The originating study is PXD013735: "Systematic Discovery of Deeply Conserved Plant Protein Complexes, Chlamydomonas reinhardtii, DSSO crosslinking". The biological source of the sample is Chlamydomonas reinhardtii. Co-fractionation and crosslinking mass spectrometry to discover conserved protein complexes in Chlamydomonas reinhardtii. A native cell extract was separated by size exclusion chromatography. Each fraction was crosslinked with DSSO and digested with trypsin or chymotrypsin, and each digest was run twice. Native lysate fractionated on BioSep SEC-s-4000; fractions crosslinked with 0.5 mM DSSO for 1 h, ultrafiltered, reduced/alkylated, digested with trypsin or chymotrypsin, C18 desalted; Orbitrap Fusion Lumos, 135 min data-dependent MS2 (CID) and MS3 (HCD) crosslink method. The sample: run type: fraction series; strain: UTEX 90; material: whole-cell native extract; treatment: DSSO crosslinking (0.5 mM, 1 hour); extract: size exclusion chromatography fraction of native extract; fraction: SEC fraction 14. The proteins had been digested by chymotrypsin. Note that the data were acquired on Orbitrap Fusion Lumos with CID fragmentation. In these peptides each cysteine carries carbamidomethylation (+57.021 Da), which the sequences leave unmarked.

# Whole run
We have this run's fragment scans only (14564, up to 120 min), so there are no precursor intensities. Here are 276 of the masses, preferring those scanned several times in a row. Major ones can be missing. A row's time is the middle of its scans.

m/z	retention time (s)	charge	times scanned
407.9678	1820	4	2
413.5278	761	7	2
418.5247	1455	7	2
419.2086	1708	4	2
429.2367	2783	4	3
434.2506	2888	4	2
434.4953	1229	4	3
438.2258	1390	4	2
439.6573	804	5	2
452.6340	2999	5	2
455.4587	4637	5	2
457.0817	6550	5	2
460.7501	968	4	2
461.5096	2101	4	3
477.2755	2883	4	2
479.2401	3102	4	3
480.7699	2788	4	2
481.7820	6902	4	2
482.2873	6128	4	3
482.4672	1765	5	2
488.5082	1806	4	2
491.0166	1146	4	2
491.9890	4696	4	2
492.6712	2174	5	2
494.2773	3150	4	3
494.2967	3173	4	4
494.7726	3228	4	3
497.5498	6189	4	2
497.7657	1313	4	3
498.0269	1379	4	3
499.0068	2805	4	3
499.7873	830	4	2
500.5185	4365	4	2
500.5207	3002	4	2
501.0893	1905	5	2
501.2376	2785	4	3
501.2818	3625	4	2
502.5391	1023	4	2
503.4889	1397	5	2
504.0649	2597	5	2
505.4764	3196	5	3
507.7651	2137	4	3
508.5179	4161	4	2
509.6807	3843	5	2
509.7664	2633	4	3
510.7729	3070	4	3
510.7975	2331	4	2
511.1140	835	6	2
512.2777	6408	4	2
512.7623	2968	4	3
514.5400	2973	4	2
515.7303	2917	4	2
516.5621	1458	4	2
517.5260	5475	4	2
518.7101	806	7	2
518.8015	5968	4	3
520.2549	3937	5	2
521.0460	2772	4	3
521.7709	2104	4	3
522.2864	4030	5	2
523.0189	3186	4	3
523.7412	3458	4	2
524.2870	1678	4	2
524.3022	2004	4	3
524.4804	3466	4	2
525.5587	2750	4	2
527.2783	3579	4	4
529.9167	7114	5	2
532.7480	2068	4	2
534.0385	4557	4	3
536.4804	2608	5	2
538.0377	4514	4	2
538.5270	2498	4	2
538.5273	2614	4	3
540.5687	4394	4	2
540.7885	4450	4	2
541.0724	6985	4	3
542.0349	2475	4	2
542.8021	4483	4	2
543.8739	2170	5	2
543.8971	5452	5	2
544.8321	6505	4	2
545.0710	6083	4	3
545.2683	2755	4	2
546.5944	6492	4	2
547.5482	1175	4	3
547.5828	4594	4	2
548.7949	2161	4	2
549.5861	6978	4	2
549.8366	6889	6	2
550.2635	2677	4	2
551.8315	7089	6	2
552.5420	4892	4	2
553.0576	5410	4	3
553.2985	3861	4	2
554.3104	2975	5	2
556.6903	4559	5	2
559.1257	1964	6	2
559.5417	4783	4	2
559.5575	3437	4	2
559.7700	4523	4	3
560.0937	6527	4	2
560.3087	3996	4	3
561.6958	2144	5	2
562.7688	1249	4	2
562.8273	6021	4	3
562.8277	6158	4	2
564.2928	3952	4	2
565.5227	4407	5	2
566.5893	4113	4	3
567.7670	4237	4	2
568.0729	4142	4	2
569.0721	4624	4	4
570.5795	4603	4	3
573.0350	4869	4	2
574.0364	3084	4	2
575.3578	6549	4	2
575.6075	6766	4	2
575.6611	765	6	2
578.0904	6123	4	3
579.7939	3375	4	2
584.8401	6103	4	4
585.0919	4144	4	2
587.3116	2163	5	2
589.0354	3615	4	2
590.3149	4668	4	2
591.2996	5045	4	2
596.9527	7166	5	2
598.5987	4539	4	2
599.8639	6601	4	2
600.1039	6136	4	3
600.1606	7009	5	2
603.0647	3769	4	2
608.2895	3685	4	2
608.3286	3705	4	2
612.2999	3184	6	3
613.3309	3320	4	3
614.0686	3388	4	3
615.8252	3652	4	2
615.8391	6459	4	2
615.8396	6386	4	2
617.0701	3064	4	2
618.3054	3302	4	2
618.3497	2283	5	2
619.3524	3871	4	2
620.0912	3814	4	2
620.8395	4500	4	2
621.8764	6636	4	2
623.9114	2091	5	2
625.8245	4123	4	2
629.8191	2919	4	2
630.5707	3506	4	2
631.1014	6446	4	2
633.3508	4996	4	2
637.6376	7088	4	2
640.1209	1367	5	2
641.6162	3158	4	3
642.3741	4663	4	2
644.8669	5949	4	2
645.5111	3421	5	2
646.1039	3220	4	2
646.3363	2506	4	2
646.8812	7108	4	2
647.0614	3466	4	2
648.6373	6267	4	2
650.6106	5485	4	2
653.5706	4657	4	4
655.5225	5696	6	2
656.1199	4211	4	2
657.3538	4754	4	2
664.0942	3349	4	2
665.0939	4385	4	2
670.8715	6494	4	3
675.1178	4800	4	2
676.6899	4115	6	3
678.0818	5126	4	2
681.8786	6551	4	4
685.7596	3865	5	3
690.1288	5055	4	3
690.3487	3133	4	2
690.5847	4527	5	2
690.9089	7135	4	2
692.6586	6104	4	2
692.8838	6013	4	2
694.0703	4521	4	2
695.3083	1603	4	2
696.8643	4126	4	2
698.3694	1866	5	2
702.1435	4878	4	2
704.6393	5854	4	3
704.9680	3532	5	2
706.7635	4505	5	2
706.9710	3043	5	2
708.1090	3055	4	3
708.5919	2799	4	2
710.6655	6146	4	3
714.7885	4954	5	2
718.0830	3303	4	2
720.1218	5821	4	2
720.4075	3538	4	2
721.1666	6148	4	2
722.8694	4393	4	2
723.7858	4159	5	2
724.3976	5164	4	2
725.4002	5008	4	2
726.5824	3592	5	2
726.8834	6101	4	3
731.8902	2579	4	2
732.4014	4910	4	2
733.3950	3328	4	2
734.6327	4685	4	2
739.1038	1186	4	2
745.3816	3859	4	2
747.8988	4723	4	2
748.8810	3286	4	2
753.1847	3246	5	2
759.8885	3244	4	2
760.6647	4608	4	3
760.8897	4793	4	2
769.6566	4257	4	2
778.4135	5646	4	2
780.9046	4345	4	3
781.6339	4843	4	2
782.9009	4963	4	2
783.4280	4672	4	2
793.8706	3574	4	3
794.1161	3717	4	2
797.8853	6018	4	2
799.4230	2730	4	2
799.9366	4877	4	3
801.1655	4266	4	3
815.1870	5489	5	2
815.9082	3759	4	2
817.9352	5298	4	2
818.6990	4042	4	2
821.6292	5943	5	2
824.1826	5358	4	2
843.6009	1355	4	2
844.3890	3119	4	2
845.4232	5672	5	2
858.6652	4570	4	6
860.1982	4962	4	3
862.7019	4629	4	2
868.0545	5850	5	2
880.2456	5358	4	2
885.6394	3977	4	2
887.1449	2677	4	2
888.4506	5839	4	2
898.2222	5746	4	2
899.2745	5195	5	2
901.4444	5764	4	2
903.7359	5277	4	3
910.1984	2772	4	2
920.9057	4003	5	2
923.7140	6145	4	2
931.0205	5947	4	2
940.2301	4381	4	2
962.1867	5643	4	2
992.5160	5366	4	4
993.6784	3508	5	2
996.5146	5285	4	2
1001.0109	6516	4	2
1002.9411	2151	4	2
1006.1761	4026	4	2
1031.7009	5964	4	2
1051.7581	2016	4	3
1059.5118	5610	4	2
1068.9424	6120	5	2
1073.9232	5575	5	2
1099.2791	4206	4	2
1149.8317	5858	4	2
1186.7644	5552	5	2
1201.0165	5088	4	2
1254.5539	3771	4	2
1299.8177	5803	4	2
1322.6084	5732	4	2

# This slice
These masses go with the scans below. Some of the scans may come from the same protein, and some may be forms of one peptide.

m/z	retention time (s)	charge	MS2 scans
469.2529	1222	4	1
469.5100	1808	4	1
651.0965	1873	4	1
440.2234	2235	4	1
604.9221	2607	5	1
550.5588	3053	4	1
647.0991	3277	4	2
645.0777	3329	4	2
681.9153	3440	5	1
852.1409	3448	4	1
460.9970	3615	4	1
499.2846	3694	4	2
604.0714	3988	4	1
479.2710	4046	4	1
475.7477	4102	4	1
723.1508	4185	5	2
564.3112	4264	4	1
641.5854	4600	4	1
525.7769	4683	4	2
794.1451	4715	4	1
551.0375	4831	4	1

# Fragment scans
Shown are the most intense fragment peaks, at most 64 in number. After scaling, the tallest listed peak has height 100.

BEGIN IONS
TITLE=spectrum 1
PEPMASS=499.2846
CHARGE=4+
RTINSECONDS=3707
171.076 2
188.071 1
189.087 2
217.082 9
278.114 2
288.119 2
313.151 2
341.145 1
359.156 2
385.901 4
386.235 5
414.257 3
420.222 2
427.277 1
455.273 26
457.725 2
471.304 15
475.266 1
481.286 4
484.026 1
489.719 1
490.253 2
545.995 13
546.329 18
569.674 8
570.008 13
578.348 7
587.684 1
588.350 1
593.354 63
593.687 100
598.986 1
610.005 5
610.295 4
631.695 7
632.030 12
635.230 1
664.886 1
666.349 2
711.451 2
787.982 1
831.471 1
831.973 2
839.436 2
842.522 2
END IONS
Annotated peaks: y(4) = 475.266; y(5) +I = 588.350; y(11)^2 = 578.348; y(11)^3 = 385.901; y(16)^3 = 545.995; y(17)^3 +A = 569.674; y(18)^3 +A = 593.354; y(19)^3 +D = 631.695; b(2) +TD = 217.082; b(3) +A = 288.119; b(4) +A = 359.156; b(9) = 839.436; b(9)^2 = 420.222; b(18)^2 = 831.471; b(4)-18 = 341.145; a(2) = 189.087; int PRAGV = 481.286; y(11)^3 M+1 = 386.235; y(16)^3 M+1 = 546.329; y(17)^3 M+1 = 570.008; y(18)^3 M+1 = 593.687; y(19)^3 M+1 = 632.030; b(18)^2 M+1 = 831.973
Candidate sequences:
1. TDAAPRAGVPSLKAAIAAKW - 90%

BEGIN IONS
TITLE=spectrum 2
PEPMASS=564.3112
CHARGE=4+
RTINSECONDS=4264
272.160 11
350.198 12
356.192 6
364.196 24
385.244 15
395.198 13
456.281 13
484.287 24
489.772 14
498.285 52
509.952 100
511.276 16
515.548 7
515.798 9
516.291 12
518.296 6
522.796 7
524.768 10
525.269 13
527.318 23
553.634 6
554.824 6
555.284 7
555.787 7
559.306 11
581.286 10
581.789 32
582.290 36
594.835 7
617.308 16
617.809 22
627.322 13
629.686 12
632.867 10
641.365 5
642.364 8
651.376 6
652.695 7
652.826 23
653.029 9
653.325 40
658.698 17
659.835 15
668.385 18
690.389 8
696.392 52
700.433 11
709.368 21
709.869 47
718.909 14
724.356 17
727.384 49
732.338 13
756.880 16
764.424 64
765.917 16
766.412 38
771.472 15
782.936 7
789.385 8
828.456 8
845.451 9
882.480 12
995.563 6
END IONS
Annotated peaks: y(11)^2 = 594.835; y(12)^2 +L = 651.376; y(14)^2 +PE = 764.424; y(14)^3 = 509.952; y(16)^2 +GA = 828.456; b(8) = 727.384; b(8)^2 = 364.196; b(8)-18 = 709.368; b(11)-17^2 = 525.269; b(13)-18^2 = 617.809; b(14)-18^2 = 653.325; b(15)-18^2 = 709.869
Candidate sequences:
1. AGNRVTGAPELDAALADKIKPF - 60%

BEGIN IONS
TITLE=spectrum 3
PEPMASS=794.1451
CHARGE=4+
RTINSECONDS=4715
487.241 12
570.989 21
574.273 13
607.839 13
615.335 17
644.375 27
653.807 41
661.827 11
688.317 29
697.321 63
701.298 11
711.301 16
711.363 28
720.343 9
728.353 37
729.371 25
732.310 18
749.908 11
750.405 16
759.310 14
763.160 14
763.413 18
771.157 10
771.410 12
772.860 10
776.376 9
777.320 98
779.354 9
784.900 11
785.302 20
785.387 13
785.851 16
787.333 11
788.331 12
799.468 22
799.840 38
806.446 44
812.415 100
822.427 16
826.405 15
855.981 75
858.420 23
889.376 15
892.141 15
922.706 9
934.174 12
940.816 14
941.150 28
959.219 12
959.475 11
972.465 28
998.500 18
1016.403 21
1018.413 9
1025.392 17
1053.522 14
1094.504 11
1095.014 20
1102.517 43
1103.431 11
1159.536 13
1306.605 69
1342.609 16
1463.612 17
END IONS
Annotated peaks: y(6) = 711.301; y(13) = 1463.612; b(14)^2 = 749.908; b(15)^2 +I = 806.446; b(16)^2 +V = 855.981; b(16)^3 = 570.989; b(26)^3 = 940.816; b(14)^2 M+1 = 750.405; b(26)^3 M+1 = 941.150
Candidate sequences:
1. VVRPQESGKGFELAIVPSPNQDNPLM(+15.99)DGY - 60%

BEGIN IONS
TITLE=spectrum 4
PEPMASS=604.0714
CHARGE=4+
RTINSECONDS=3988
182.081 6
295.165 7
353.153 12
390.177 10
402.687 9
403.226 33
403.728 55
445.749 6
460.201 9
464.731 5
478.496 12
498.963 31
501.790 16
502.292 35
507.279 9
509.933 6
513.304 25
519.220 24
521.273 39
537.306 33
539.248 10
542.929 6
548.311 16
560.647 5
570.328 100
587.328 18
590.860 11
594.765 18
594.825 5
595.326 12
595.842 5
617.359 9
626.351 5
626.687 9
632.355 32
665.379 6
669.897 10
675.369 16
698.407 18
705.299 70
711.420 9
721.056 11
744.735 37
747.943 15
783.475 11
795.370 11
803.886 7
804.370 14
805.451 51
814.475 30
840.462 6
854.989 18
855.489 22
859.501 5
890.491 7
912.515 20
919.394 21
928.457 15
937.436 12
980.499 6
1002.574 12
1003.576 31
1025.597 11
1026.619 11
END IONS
Annotated peaks: y(1) +Y = 182.081; y(3) +HA = 390.177; y(4) +E = 519.220; y(5) +W = 705.299; y(5)^2 = 353.153; y(6) +V = 804.370; y(6)^2 = 402.687; y(7) +D = 919.394; y(7)^2 = 460.201; b(12)^2 = 669.897; b(13)^2 +G = 698.407; b(14)^2 +V = 747.943; b(14)^3 = 498.963; b(15)^2 +D = 805.451; b(15)^3 = 537.306; b(16)^2 +V = 854.989; b(16)^3 = 570.328; b(17)^3 +W = 632.355; b(18)^3 +E = 675.369; b(19)^3 +H = 721.056; b(20)^3 +A = 744.735; b(16)^2 M+1 = 855.489
Candidate sequences:
1. TTDKTRRGVPILGVDVWEHAY - 90%

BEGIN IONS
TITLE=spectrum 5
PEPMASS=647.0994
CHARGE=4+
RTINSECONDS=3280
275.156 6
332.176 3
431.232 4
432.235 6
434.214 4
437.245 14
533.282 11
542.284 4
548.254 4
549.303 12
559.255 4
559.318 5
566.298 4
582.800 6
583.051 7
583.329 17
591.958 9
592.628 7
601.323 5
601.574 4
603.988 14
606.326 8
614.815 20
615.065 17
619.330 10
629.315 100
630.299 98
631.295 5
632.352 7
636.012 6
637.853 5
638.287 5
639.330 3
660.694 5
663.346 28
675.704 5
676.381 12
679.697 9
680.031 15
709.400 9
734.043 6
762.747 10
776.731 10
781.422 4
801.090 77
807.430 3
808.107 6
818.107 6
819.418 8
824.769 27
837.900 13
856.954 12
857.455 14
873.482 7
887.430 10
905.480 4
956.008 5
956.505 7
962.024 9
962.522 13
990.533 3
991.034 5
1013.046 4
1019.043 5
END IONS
Annotated peaks: y(5) = 549.303; y(5)^2 = 275.156; y(6) +G = 606.326; y(7) +G = 663.346; y(7)^2 = 332.176; y(9) +PI = 873.482; y(9)^2 = 437.245; y(19)^3 = 676.381; y(20)^3 +V = 709.400; y(21)^3 +C = 762.747; y(22)^3 +D = 801.090; y(23)^3 +A = 824.769; b(5) = 559.255; b(15)^2 = 856.954; b(16)^2 +P = 905.480; b(16)^3 = 603.988; b(17)^2 +I = 962.024; b(18)^2 +G = 990.533; b(18)^3 = 660.694; b(19)^2 +G = 1019.043; b(19)^3 = 679.697; b(23)^3 = 807.430; b(19)^3 M+1 = 680.031; b(15)^2 M+1 = 857.455; b(17)^2 M+1 = 962.522; b(18)^2 M+1 = 991.034
Candidate sequences:
1. IADCVTEQNKVNKVLPIGGPSKAF - 90%

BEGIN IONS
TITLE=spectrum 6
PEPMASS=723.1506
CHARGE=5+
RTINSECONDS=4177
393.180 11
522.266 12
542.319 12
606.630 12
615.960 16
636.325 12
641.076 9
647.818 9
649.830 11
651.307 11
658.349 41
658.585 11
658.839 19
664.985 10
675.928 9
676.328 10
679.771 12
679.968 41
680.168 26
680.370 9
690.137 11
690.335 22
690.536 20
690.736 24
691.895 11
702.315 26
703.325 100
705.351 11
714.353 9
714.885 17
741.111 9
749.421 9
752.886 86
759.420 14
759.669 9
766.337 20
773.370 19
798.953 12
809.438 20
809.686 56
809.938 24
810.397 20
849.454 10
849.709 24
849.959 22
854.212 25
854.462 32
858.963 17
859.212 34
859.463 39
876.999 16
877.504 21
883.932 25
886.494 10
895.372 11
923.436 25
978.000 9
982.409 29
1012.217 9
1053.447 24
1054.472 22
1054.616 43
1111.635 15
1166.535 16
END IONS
Annotated peaks: y(4) = 522.266; y(5) +E = 651.307; y(6) +D = 766.337; y(7) +E = 895.372; y(8) +S = 982.409; y(9) +A = 1053.447; y(10) +L = 1166.535; y(11)^2 +K = 647.818; y(13)^2 +PL = 752.886; y(14)^2 +D = 810.397; y(15)^2 +F = 883.932; b(6) = 702.315; b(16)^2 = 923.436; b(16)^3 = 615.960; b(17)^3 +F = 664.985; b(18)^2 +D = 1054.472; b(18)^3 = 703.325; b(20)^3 +PL = 773.370
Candidate sequences:
1. RNSETNPEKRCYPGGVFDPLKLASEDEERAF - 90%

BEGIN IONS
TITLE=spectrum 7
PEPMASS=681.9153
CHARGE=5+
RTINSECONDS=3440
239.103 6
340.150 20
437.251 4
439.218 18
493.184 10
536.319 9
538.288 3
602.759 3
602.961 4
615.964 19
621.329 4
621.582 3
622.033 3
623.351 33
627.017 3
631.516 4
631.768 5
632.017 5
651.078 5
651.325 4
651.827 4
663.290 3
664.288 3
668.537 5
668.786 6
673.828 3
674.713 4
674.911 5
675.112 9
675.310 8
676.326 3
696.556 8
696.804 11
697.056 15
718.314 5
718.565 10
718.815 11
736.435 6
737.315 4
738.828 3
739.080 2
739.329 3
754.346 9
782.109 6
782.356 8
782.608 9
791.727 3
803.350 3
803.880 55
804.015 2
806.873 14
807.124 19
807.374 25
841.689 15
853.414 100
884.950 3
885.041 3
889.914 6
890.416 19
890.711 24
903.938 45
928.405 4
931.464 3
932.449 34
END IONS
Annotated peaks: y(3) +RVY = 437.251; y(4) +V = 536.319; y(5) +S = 623.351; y(6) +L = 736.435; b(19)^3 = 737.315; b(21)^3 +PT = 803.350; b(22)^3 +D = 841.689; b(23)^3 +F = 890.711; b(24)^3 +L = 928.405
Candidate sequences:
1. ASAPRTEDCVGCKRCETACPTDFLSVRVY - 90%

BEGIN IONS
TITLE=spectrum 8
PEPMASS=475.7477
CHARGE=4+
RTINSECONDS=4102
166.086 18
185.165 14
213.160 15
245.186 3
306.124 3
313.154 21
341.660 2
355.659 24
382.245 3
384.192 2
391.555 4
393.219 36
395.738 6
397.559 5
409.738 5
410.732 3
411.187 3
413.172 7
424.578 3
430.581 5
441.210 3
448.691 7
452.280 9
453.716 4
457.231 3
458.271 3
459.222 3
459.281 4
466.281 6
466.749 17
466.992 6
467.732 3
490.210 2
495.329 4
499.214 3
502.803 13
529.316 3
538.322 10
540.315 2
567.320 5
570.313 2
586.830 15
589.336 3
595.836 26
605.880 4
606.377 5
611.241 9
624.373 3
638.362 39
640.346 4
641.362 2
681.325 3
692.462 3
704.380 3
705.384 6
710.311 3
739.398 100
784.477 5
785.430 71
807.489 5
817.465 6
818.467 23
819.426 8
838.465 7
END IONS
Annotated peaks: y(1) +F = 166.086; y(7)^2 = 395.738; y(8)^2 +I = 452.280; y(9)^2 +T = 502.803; y(10)^2 +A = 538.322; y(11)^2 +D = 595.836; y(11)^3 = 397.559; y(12)^3 +V = 430.581; b(6) = 611.241; b(6)^2 = 306.124; b(7) +V = 710.311; b(7)^2 = 355.659; b(8)^2 +D = 413.172; b(9)^2 +A = 448.691; b(10)^2 +T = 499.214; y(10)-18^2 = 529.316; y(11)-18^2 = 586.830; b(10)-18^2 = 490.210
Candidate sequences:
1. AHSEADVDATIAAARRVF - 90%

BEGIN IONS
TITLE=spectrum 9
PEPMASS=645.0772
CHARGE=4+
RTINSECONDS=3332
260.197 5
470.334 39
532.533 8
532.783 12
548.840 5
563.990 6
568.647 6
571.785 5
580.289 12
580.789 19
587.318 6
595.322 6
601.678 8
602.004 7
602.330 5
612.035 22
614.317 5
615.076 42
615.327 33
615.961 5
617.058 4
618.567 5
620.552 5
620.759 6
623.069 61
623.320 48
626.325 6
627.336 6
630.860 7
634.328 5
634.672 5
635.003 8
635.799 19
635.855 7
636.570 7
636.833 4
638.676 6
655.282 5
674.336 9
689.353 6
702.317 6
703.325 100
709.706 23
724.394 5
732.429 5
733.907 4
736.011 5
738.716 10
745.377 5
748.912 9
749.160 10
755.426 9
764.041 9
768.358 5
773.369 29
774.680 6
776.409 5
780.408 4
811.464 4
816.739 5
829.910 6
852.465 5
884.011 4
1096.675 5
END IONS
Compared with scan 6, this peptide measures about 1034.44 Da lighter. Shared peaks include that scan's b(6), b(16)^3, b(18)^3 and b(20)^3.
Annotated peaks: y(2) +KL = 260.197; y(4) +PL = 470.334; y(6) +FD = 732.429; b(6) = 702.317; b(12)^2 = 768.358; b(16)^3 = 615.961; b(18)^3 +FD = 703.325; b(20)^3 +PL = 773.369; y(12)-18^2 = 674.336
Candidate sequences:
1. RNSETNPEKRCYPGGVFDPLKL - 60%

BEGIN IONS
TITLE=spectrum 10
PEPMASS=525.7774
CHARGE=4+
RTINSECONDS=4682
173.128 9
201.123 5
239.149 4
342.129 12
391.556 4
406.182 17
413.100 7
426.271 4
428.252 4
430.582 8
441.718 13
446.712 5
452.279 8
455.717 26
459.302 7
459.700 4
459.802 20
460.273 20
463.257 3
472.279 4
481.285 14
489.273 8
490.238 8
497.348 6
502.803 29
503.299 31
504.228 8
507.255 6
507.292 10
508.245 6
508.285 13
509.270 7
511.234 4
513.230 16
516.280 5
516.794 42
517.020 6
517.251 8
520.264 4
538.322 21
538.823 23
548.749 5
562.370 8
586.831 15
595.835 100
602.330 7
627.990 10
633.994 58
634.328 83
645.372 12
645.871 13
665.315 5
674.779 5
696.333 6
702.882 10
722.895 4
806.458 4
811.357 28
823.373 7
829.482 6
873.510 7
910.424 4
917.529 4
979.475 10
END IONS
Against scan 8, the neutral mass is about 200.12 Da heavier. The peaks in common include that scan's y(8)^2, y(9)^2, y(10)^2, y(11)^2 and y(12)^3. Shifted by that mass, divided by the ion's charge: scan 8's b(6) to 811.357 (b(8) here), b(6)^2 to 406.182 (b(8)^2 here), b(7) to 910.424 (b(9) here), b(7)^2 to 455.717 (b(9)^2 here), b(8)^2 to 513.230 (b(10)^2 here).
Annotated peaks: y(8)^2 = 452.279; y(9)^2 +T = 502.803; y(10)^2 +A = 538.322; y(11)^2 +D = 595.835; y(12)^2 +V = 645.372; y(12)^3 = 430.582; y(13)^2 +D = 702.882; y(18)^3 = 633.994; b(2) +SL = 201.123; b(7) = 696.333; b(8) +D = 811.357; b(8)^2 = 406.182; b(9) +V = 910.424; b(9)^2 = 455.717; b(10)^2 +D = 513.230; b(11)^2 +A = 548.749; y(11)-18^2 = 586.831; b(9)-18^2 = 446.712; b(10)-18^2 = 504.228; a(2) = 173.128; y(10)^2 M+1 = 538.823; y(18)^3 M+1 = 634.328; y(12)^2 M+1 = 645.871
Candidate sequences:
1. SLAHSEADVDATIAAARRVF - 90%

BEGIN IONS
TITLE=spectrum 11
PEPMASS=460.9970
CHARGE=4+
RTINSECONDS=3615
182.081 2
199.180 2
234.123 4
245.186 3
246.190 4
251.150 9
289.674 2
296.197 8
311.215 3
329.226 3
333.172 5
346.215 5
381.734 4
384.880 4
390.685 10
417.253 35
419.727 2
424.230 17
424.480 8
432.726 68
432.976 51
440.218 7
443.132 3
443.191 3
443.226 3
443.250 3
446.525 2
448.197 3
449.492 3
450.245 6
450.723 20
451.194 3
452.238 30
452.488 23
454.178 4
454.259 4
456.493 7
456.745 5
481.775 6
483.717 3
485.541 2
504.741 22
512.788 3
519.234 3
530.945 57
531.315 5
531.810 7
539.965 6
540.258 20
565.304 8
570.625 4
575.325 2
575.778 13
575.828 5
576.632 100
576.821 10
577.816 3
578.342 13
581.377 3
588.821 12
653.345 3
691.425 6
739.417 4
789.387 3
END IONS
Annotated peaks: y(4) = 450.245; y(5) +K = 578.342; y(5)^2 = 289.674; y(6) +L = 691.425; y(6)^2 = 346.215; y(7)^2 +A = 381.734; y(8)^2 +A = 417.253; y(9)^2 +E = 481.775; y(11)^2 +DV = 588.821; y(12)^2 +E = 653.345; y(14)^3 +RE = 530.945; y(15)^3 +H = 576.632; y(15)^4 = 432.726; b(2) +LH = 251.150; b(5)^2 +REE = 333.172; b(6)^2 +D = 390.685; b(7)^2 +V = 440.218; b(8)^2 +E = 504.741; b(9)^2 +A = 540.258; b(10)^2 +A = 575.778; precursor-18^4 = 456.493; precursor-17^4 = 456.745; y(15)^4 M+1 = 432.976
Candidate sequences:
1. LHREEDVEAALKRAGF - 99%

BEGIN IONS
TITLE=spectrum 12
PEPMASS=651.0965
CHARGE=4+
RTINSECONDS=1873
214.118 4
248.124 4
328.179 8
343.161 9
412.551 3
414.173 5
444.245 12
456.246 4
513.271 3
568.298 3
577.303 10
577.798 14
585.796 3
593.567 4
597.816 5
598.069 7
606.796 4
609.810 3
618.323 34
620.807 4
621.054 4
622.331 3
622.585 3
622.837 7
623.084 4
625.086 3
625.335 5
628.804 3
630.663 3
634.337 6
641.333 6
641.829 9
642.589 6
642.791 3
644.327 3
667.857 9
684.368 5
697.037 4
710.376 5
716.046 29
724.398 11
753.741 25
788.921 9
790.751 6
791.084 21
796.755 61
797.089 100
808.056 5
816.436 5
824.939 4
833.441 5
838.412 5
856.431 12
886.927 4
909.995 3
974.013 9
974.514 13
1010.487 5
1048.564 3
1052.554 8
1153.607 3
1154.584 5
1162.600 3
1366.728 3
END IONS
Annotated peaks: y(4) = 414.173; y(6)^2 +IK = 328.179; y(9) +PEE = 1010.487; y(11)^2 +PK = 618.323; y(11)^3 = 412.551; y(12)^2 +V = 667.857; y(13)^2 +I = 724.398; y(14)^2 +E = 788.921; y(17)^3 +NQA = 630.663; y(19)^3 +AK = 697.037; y(20)^3 +G = 716.046; y(21)^3 +L = 753.741; y(22)^3 +E = 796.755; y(22)^4 = 597.816; y(23)^4 +V = 622.585; b(2) +NV = 214.118; b(3) +E = 343.161; b(4) +L = 456.246; b(5) +G = 513.271; b(11) = 1154.584; b(11)^2 = 577.798; b(12)^2 +I = 634.337; b(13) +V = 1366.728; b(18)^2 = 974.013; y(11)-17^2 = 609.810; b(12)-18^2 = 625.335; y(22)^4 M+1 = 598.069; y(23)^4 M+1 = 622.837; y(23)^4 M+2 = 623.084; y(22)^3 M+1 = 797.089; b(18)^2 M+1 = 974.514
Candidate sequences:
1. NVELGAKNQAEIVPKPEEIKGSNH - 99%

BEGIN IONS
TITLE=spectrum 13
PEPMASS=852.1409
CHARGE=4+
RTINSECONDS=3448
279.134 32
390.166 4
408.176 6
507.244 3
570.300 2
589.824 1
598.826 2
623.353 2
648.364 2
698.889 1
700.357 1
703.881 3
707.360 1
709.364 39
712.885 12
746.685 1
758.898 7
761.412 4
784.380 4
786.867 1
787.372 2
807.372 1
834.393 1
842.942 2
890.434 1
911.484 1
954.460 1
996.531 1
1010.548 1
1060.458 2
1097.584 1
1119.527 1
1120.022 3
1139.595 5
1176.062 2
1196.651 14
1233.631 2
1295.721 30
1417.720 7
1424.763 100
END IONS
Annotated peaks: y(5) = 623.353; y(10) = 1196.651; y(10)^2 = 598.826; y(10)-18^2 = 589.824
Candidate sequences:
1. ASAPRTEDCVGCKRCETACPTDFLSVRVY - 60%

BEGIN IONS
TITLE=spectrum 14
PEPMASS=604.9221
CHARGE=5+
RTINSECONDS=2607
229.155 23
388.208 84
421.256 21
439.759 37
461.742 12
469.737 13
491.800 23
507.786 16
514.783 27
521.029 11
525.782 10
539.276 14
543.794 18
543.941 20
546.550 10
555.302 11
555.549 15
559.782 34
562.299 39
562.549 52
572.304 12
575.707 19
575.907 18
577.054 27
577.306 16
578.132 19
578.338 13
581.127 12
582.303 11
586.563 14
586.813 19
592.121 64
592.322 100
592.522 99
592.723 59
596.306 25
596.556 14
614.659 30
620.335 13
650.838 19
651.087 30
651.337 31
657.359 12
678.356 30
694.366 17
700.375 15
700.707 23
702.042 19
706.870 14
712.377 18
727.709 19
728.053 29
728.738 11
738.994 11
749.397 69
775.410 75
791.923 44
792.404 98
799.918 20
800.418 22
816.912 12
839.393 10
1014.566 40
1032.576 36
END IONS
Annotated peaks: y(3) +VRF = 421.256; y(6) +GAE = 678.356; y(7) +P = 775.410; y(7)^2 = 388.208; y(8)^2 +F = 461.742; y(19)^3 = 727.709; b(7) = 712.377; b(11)^2 = 586.813; b(15)^3 = 543.941; b(17)^3 +IV = 614.659; b(18)^3 +K = 657.359; b(19)^3 +E = 700.375; b(20)^3 +F = 749.397; b(7)-18 = 694.366; precursor-64^5 = 592.121; precursor-64^5 M+1 = 592.322; precursor-64^5 M+2 = 592.522; precursor-64^5 M+3 = 592.723; b(19)^3 M+1 = 700.707
Candidate sequences:
1. ARENAGIKGKM(+15.99)GREDIVKEFPGAEVRF - 90%

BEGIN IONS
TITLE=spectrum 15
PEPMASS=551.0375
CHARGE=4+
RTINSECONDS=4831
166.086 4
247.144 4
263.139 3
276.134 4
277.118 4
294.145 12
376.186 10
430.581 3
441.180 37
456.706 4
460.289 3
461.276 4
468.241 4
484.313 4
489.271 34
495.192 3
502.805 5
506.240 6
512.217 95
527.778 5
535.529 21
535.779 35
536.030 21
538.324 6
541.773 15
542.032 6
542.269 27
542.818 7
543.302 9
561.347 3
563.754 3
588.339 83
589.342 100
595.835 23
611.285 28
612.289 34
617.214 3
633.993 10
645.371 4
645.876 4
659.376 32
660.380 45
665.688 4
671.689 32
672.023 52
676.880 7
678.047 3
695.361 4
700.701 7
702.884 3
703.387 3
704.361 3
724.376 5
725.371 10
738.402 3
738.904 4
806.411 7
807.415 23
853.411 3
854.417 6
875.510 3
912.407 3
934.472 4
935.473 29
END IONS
Relative to scan 10, the neutral mass is about 101.04 Da heavier. Shared peaks include that scan's y(9)^2, y(10)^2, y(11)^2, y(12)^2, y(12)^3, y(13)^2 and y(18)^3. Moved by the same mass, divided by the ion's charge: scan 10's b(8) to 912.407 (b(9) here), b(8)^2 to 456.706 (b(9)^2 here), b(9)^2 to 506.240 (b(10)^2 here), b(10)^2 to 563.754 (b(11)^2 here).
Annotated peaks: y(1) +F = 166.086; y(9)^2 = 502.805; y(10)^2 +A = 538.324; y(11)^2 +D = 595.835; y(12)^2 +V = 645.371; y(12)^3 = 430.581; y(13)^2 +D = 702.884; y(14)^2 +A = 738.402; y(18)^3 = 633.993; y(19)^3 +L = 671.689; y(20)^3 +S = 700.701; b(9) = 912.407; b(9)^2 = 456.706; b(10)^2 +V = 506.240; b(11)^2 +D = 563.754; y(2)-18 = 247.144; y(12)^2 M+1 = 645.876; y(19)^3 M+1 = 672.023; y(13)^2 M+1 = 703.387; y(14)^2 M+1 = 738.904
Candidate sequences:
1. TSLAHSEADVDATIAAARRVF - 90%

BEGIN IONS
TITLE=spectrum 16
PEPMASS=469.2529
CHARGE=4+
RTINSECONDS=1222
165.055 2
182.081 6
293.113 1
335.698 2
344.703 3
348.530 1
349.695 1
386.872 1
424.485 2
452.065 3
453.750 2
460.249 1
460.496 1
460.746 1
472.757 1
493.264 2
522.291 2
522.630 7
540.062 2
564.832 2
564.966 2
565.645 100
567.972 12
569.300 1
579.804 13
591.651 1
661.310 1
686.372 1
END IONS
Annotated peaks: y(9)^2 = 472.757; y(10)^2 +V = 522.291; y(10)^3 = 348.530; y(11)^2 +D = 579.804; y(11)^3 = 386.872; y(16)^3 = 567.972; y(17)^3 +A = 591.651; b(7)-18^2 = 349.695
Candidate sequences:
1. TATKNSLDVARASGAKHF - 90%

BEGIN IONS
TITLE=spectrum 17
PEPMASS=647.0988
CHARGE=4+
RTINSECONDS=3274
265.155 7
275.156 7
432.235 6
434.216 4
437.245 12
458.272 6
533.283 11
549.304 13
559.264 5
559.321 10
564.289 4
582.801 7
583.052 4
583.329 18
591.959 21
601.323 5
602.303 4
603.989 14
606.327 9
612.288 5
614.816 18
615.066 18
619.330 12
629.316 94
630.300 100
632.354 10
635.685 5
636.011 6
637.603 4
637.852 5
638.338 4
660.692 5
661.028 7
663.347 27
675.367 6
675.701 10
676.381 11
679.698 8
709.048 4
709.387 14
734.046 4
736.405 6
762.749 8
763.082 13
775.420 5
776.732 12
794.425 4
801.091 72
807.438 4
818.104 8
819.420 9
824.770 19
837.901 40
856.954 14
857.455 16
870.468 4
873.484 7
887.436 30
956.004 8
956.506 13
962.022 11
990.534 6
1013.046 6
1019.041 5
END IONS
The same precursor as scan 5 and at about the same time. The peaks in common include that scan's y(6), y(7), y(9), y(9)^2, y(19)^3, y(21)^3, y(22)^3 and y(23)^3.
Annotated peaks: y(5) = 549.304; y(5)^2 = 275.156; y(6) +G = 606.327; y(7) +G = 663.347; y(9) +PI = 873.484; y(9)^2 = 437.245; y(19)^3 = 676.381; y(21)^3 +CV = 762.749; y(22)^3 +D = 801.091; y(23)^3 +A = 824.770; b(15)^2 = 856.954; b(16)^3 +P = 603.989; b(17)^2 +I = 962.022; b(18)^2 +G = 990.534; b(18)^3 = 660.692; b(19)^2 +G = 1019.041; b(19)^3 = 679.698; b(23)^3 = 807.438; b(18)^3 M+1 = 661.028; y(21)^3 M+1 = 763.082; b(15)^2 M+1 = 857.455
Candidate sequences:
1. IADCVTEQNKVNKVLPIGGPSKAF - 90%

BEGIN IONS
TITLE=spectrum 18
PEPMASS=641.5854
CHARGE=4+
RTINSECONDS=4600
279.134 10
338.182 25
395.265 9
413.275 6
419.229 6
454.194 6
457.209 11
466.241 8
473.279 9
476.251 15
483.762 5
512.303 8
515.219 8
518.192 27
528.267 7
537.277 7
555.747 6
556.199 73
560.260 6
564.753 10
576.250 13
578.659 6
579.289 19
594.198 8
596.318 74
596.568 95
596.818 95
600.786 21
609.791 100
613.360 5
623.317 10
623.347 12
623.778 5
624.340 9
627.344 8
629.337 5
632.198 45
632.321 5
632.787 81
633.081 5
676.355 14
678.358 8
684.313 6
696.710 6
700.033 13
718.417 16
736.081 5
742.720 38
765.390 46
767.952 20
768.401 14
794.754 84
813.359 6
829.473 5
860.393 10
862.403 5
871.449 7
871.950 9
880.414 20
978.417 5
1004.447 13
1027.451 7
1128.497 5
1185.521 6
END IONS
Annotated peaks: y(2) +RY = 338.182; y(3) +Q = 466.241; y(4) +A = 537.277; y(5) +M(+15.99) = 684.313; y(6) +E = 813.359; y(8)^2 +SE = 515.219; y(9) +V = 1128.497; y(9)^2 = 564.753; b(14)^2 = 718.417; b(15)^2 +V = 767.952; b(15)^3 = 512.303; b(18)^3 +SEE = 627.344; b(19)^3 +M(+15.99) = 676.355; b(20)^3 +A = 700.033; b(21)^3 +Q = 742.720; b(22)^3 +R = 794.754; y(9)-18^2 = 555.747
Candidate sequences:
1. VRPKDLATIIGGDVVSEEM(+15.99)AQRY - 90%

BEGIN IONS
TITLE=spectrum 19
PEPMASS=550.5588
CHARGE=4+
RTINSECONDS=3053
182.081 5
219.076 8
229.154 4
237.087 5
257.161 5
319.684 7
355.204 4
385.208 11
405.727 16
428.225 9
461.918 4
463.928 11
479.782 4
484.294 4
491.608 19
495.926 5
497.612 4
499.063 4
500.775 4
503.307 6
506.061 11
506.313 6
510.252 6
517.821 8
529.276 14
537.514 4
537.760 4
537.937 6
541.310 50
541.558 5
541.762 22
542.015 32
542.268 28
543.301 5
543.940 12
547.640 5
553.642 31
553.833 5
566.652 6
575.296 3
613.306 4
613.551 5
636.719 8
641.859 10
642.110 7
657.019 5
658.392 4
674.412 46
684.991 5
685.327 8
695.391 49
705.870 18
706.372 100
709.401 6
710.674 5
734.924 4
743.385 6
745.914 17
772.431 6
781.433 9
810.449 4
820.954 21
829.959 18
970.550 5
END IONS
Annotated peaks: y(8)^2 = 517.821; y(11)^2 +PEE = 695.391; y(11)^3 = 463.928; y(12)^2 +T = 745.914; y(12)^3 = 497.612; y(13)^2 +A = 781.433; y(14)^2 +P = 829.959; y(14)^3 = 553.642; b(4) = 428.225; b(5) +L = 541.310; b(6)^2 +P = 319.684; b(7) +A = 709.401; b(7)^2 = 355.204; b(8) +T = 810.449; b(8)^2 = 405.727; y(13)-18^2 = 772.431; y(14)-18^2 = 820.954
Candidate sequences:
1. ERAALPATPEEERKKLLTF - 90%

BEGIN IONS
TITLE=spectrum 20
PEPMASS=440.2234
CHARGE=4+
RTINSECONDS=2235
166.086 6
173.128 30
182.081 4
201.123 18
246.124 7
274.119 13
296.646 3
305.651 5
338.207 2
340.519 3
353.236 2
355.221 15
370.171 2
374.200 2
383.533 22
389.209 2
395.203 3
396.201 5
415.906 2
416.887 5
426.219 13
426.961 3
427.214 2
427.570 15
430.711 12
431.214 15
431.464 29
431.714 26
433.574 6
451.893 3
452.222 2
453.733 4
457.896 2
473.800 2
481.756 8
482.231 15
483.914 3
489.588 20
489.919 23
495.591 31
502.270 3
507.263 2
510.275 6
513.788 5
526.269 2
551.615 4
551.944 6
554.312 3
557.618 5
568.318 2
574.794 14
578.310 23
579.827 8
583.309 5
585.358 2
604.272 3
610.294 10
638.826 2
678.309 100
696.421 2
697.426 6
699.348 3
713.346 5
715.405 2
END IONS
Annotated peaks: y(1) +Y = 182.081; y(3) +RG = 395.203; y(4) +S = 482.231; y(5) +Q = 610.294; y(5)^2 = 305.651; y(6)^2 +E = 370.171; y(11)^3 = 457.896; y(12)^3 +L = 495.591; y(13)^3 +W = 557.618; b(2) +SW = 274.119; b(6)^2 = 389.209; b(7)^2 +E = 453.733; b(8)^2 +L = 510.275; b(8)^3 = 340.519; b(9)^2 +E = 574.794; b(9)^3 = 383.533; b(10)^2 +Q = 638.826; b(10)^3 = 426.219; b(12)^3 +SR = 507.263; b(13)^3 +G = 526.269; y(5)-18^2 = 296.646; a(2) = 246.124
Candidate sequences:
1. SWLPRHELEQSRGY - 99%

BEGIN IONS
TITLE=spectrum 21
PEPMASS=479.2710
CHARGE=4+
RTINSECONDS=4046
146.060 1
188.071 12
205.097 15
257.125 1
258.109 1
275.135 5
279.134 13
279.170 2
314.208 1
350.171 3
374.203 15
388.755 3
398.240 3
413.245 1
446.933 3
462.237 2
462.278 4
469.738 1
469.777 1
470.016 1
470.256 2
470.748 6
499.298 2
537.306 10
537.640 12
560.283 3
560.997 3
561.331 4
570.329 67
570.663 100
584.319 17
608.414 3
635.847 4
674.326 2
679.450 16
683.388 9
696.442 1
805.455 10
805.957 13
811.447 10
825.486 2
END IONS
Annotated peaks: y(1) +W = 205.097; b(12)^3 = 446.933; b(15)^2 +GVD = 805.455; b(15)^3 = 537.306; b(16)^3 +V = 570.329; b(15)^3 M+1 = 537.640; b(16)^3 M+1 = 570.663; b(15)^2 M+1 = 805.957
Candidate sequences:
1. TTDKTRRGVPILGVDVW at M+1 - 60%

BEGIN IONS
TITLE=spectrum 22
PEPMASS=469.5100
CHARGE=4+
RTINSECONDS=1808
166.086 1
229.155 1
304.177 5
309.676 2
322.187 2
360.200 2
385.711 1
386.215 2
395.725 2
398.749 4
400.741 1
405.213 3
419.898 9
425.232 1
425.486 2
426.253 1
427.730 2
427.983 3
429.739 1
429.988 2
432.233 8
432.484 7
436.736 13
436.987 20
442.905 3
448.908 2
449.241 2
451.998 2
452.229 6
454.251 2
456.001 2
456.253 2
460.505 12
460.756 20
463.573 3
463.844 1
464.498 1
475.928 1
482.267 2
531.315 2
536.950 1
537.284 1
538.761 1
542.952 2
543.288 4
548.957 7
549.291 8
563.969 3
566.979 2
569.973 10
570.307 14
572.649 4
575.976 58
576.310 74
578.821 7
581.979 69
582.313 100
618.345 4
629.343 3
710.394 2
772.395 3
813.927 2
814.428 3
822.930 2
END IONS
Annotated peaks: y(5) = 531.315; y(6) +S = 618.345; b(7)^2 = 429.739; b(11)^2 = 578.821; b(11)^3 = 386.215; b(12)^2 +T = 629.343; b(12)^3 = 419.898; b(13)^3 +S = 448.908; b(16)^2 +VNS = 822.930; b(16)^3 = 548.957; b(17)^3 +V = 581.979; b(8)-18^2 = 449.241; b(11)-17^2 = 570.307; b(16)-18^2 = 813.927; b(16)^3 M+1 = 549.291; b(17)^3 M+1 = 582.313; b(16)-18^2 M+1 = 814.428
Candidate sequences:
1. LHSQRHVGAAVTSVNSVL - 90%

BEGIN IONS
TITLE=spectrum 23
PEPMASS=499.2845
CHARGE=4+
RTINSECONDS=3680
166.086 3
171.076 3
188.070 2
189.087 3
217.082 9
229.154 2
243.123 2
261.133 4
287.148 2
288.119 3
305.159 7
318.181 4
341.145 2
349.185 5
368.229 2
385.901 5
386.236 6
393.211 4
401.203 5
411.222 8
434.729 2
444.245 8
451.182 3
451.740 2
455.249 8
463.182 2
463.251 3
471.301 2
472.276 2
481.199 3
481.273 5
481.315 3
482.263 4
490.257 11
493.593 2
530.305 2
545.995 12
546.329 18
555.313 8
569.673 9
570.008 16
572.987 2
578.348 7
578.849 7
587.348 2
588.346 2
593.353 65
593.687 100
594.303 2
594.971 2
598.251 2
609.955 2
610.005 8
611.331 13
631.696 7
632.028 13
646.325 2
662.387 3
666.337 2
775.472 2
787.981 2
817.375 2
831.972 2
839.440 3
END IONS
Same precursor as scan 1 and at about the same time. The peaks in common include that scan's b(9), y(5), y(11)^2, y(11)^3, y(16)^3, y(17)^3, y(18)^3 and y(19)^3.
Annotated peaks: y(5) = 588.346; y(11)^2 = 578.348; y(11)^3 = 385.901; y(16)^3 = 545.995; y(17)^3 +A = 569.673; y(18)^3 +A = 593.353; y(19)^3 +D = 631.696; b(2) +TD = 217.082; b(3) +A = 288.119; b(9) = 839.440; b(4)-18 = 341.145; b(6)-18 = 594.303; b(9)-18^2 = 411.222; a(2) = 189.087; y(11)^3 M+1 = 386.236; y(16)^3 M+1 = 546.329; y(17)^3 M+1 = 570.008; y(11)^2 M+1 = 578.849; y(18)^3 M+1 = 593.687; y(19)^3 M+1 = 632.028
Candidate sequences:
1. TDAAPRAGVPSLKAAIAAKW - 90%

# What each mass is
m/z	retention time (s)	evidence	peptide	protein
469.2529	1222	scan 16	TATKNSLDVARASGAKHF	Divinyl chlorophyllide a 8-vinyl-reductase, chloroplastic (A8HMQ3)
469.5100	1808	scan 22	LHSQRHVGAAVTSVNSVL	MSD3
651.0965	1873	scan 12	NVELGAKNQAEIVPKPEEIKGSNH	40S ribosomal protein S8 (A8HVQ1)
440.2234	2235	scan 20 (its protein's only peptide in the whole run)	SWLPRHELEQSRGY	Uncharacterized protein (A8IUY6) (rests on one peptide)
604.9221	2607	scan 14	ARENAGIKGKM(+15.99)GREDIVKEFPGAEVRF	Divinyl chlorophyllide a 8-vinyl-reductase, chloroplastic (A8HMQ3)
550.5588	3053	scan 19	ERAALPATPEEERKKLLTF	NADH:ubiquinone reductase (non-electrogenic) (A0A2K3CNE3)
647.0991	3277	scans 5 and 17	IADCVTEQNKVNKVLPIGGPSKAF	Divinyl chlorophyllide a 8-vinyl-reductase, chloroplastic (A8HMQ3)
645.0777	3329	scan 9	RNSETNPEKRCYPGGVFDPLKL (uncertain)	Lhcb4, if the peptide is right
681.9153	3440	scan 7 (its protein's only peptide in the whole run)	ASAPRTEDCVGCKRCETACPTDFLSVRVY	psaC (rests on one peptide)
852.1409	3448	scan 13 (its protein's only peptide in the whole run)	ASAPRTEDCVGCKRCETACPTDFLSVRVY (uncertain)	psaC, if the peptide is right (rests on one peptide)
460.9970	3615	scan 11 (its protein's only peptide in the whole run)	LHREEDVEAALKRAGF	Magnesium-protoporphyrin IX methyltransferase C-terminal domain-containing protein (A8JGJ6) (rests on one peptide)
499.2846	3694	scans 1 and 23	TDAAPRAGVPSLKAAIAAKW	MSD3
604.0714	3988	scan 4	TTDKTRRGVPILGVDVWEHAY	MSD3
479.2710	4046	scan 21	TTDKTRRGVPILGVDVW at M+1 (uncertain)	MSD3, if the peptide is right
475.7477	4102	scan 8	AHSEADVDATIAAARRVF	GSA
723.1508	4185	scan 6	RNSETNPEKRCYPGGVFDPLKLASEDEERAF	Lhcb4
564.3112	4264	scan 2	AGNRVTGAPELDAALADKIKPF (uncertain)	NADH:ubiquinone reductase (non-electrogenic) (A0A2K3CNE3), if the peptide is right
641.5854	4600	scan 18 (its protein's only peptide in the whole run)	VRPKDLATIIGGDVVSEEM(+15.99)AQRY	Uncharacterized protein (A8J209) (rests on one peptide)
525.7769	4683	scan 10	SLAHSEADVDATIAAARRVF	GSA
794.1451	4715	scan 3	VVRPQESGKGFELAIVPSPNQDNPLM(+15.99)DGY (uncertain)	MSD3, if the peptide is right
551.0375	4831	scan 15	TSLAHSEADVDATIAAARRVF	GSA

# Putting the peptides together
- Scans 1, 4, 22 and 23: 3 peptides of superoxide dismutase (MSD3, A8J3M8). These scans cover residues 68-85, 152-171 and 226-246 of its 287 residues. Scans 3 and 21 may belong here too.
- Scans 5, 14, 16 and 17: 3 peptides of Divinyl chlorophyllide a 8-vinyl-reductase, chloroplastic (CHLRE_01g042800v5, A8HMQ3). These scans cover residues 115-141, 182-199 and 281-304 of its 415 residues.
- Scans 8, 10 and 15: 3 peptides of Glutamate-1-semialdehyde 2,1-aminomutase, chloroplastic (GSA, Q39566). These scans cover residues 440-460 of its 463 residues.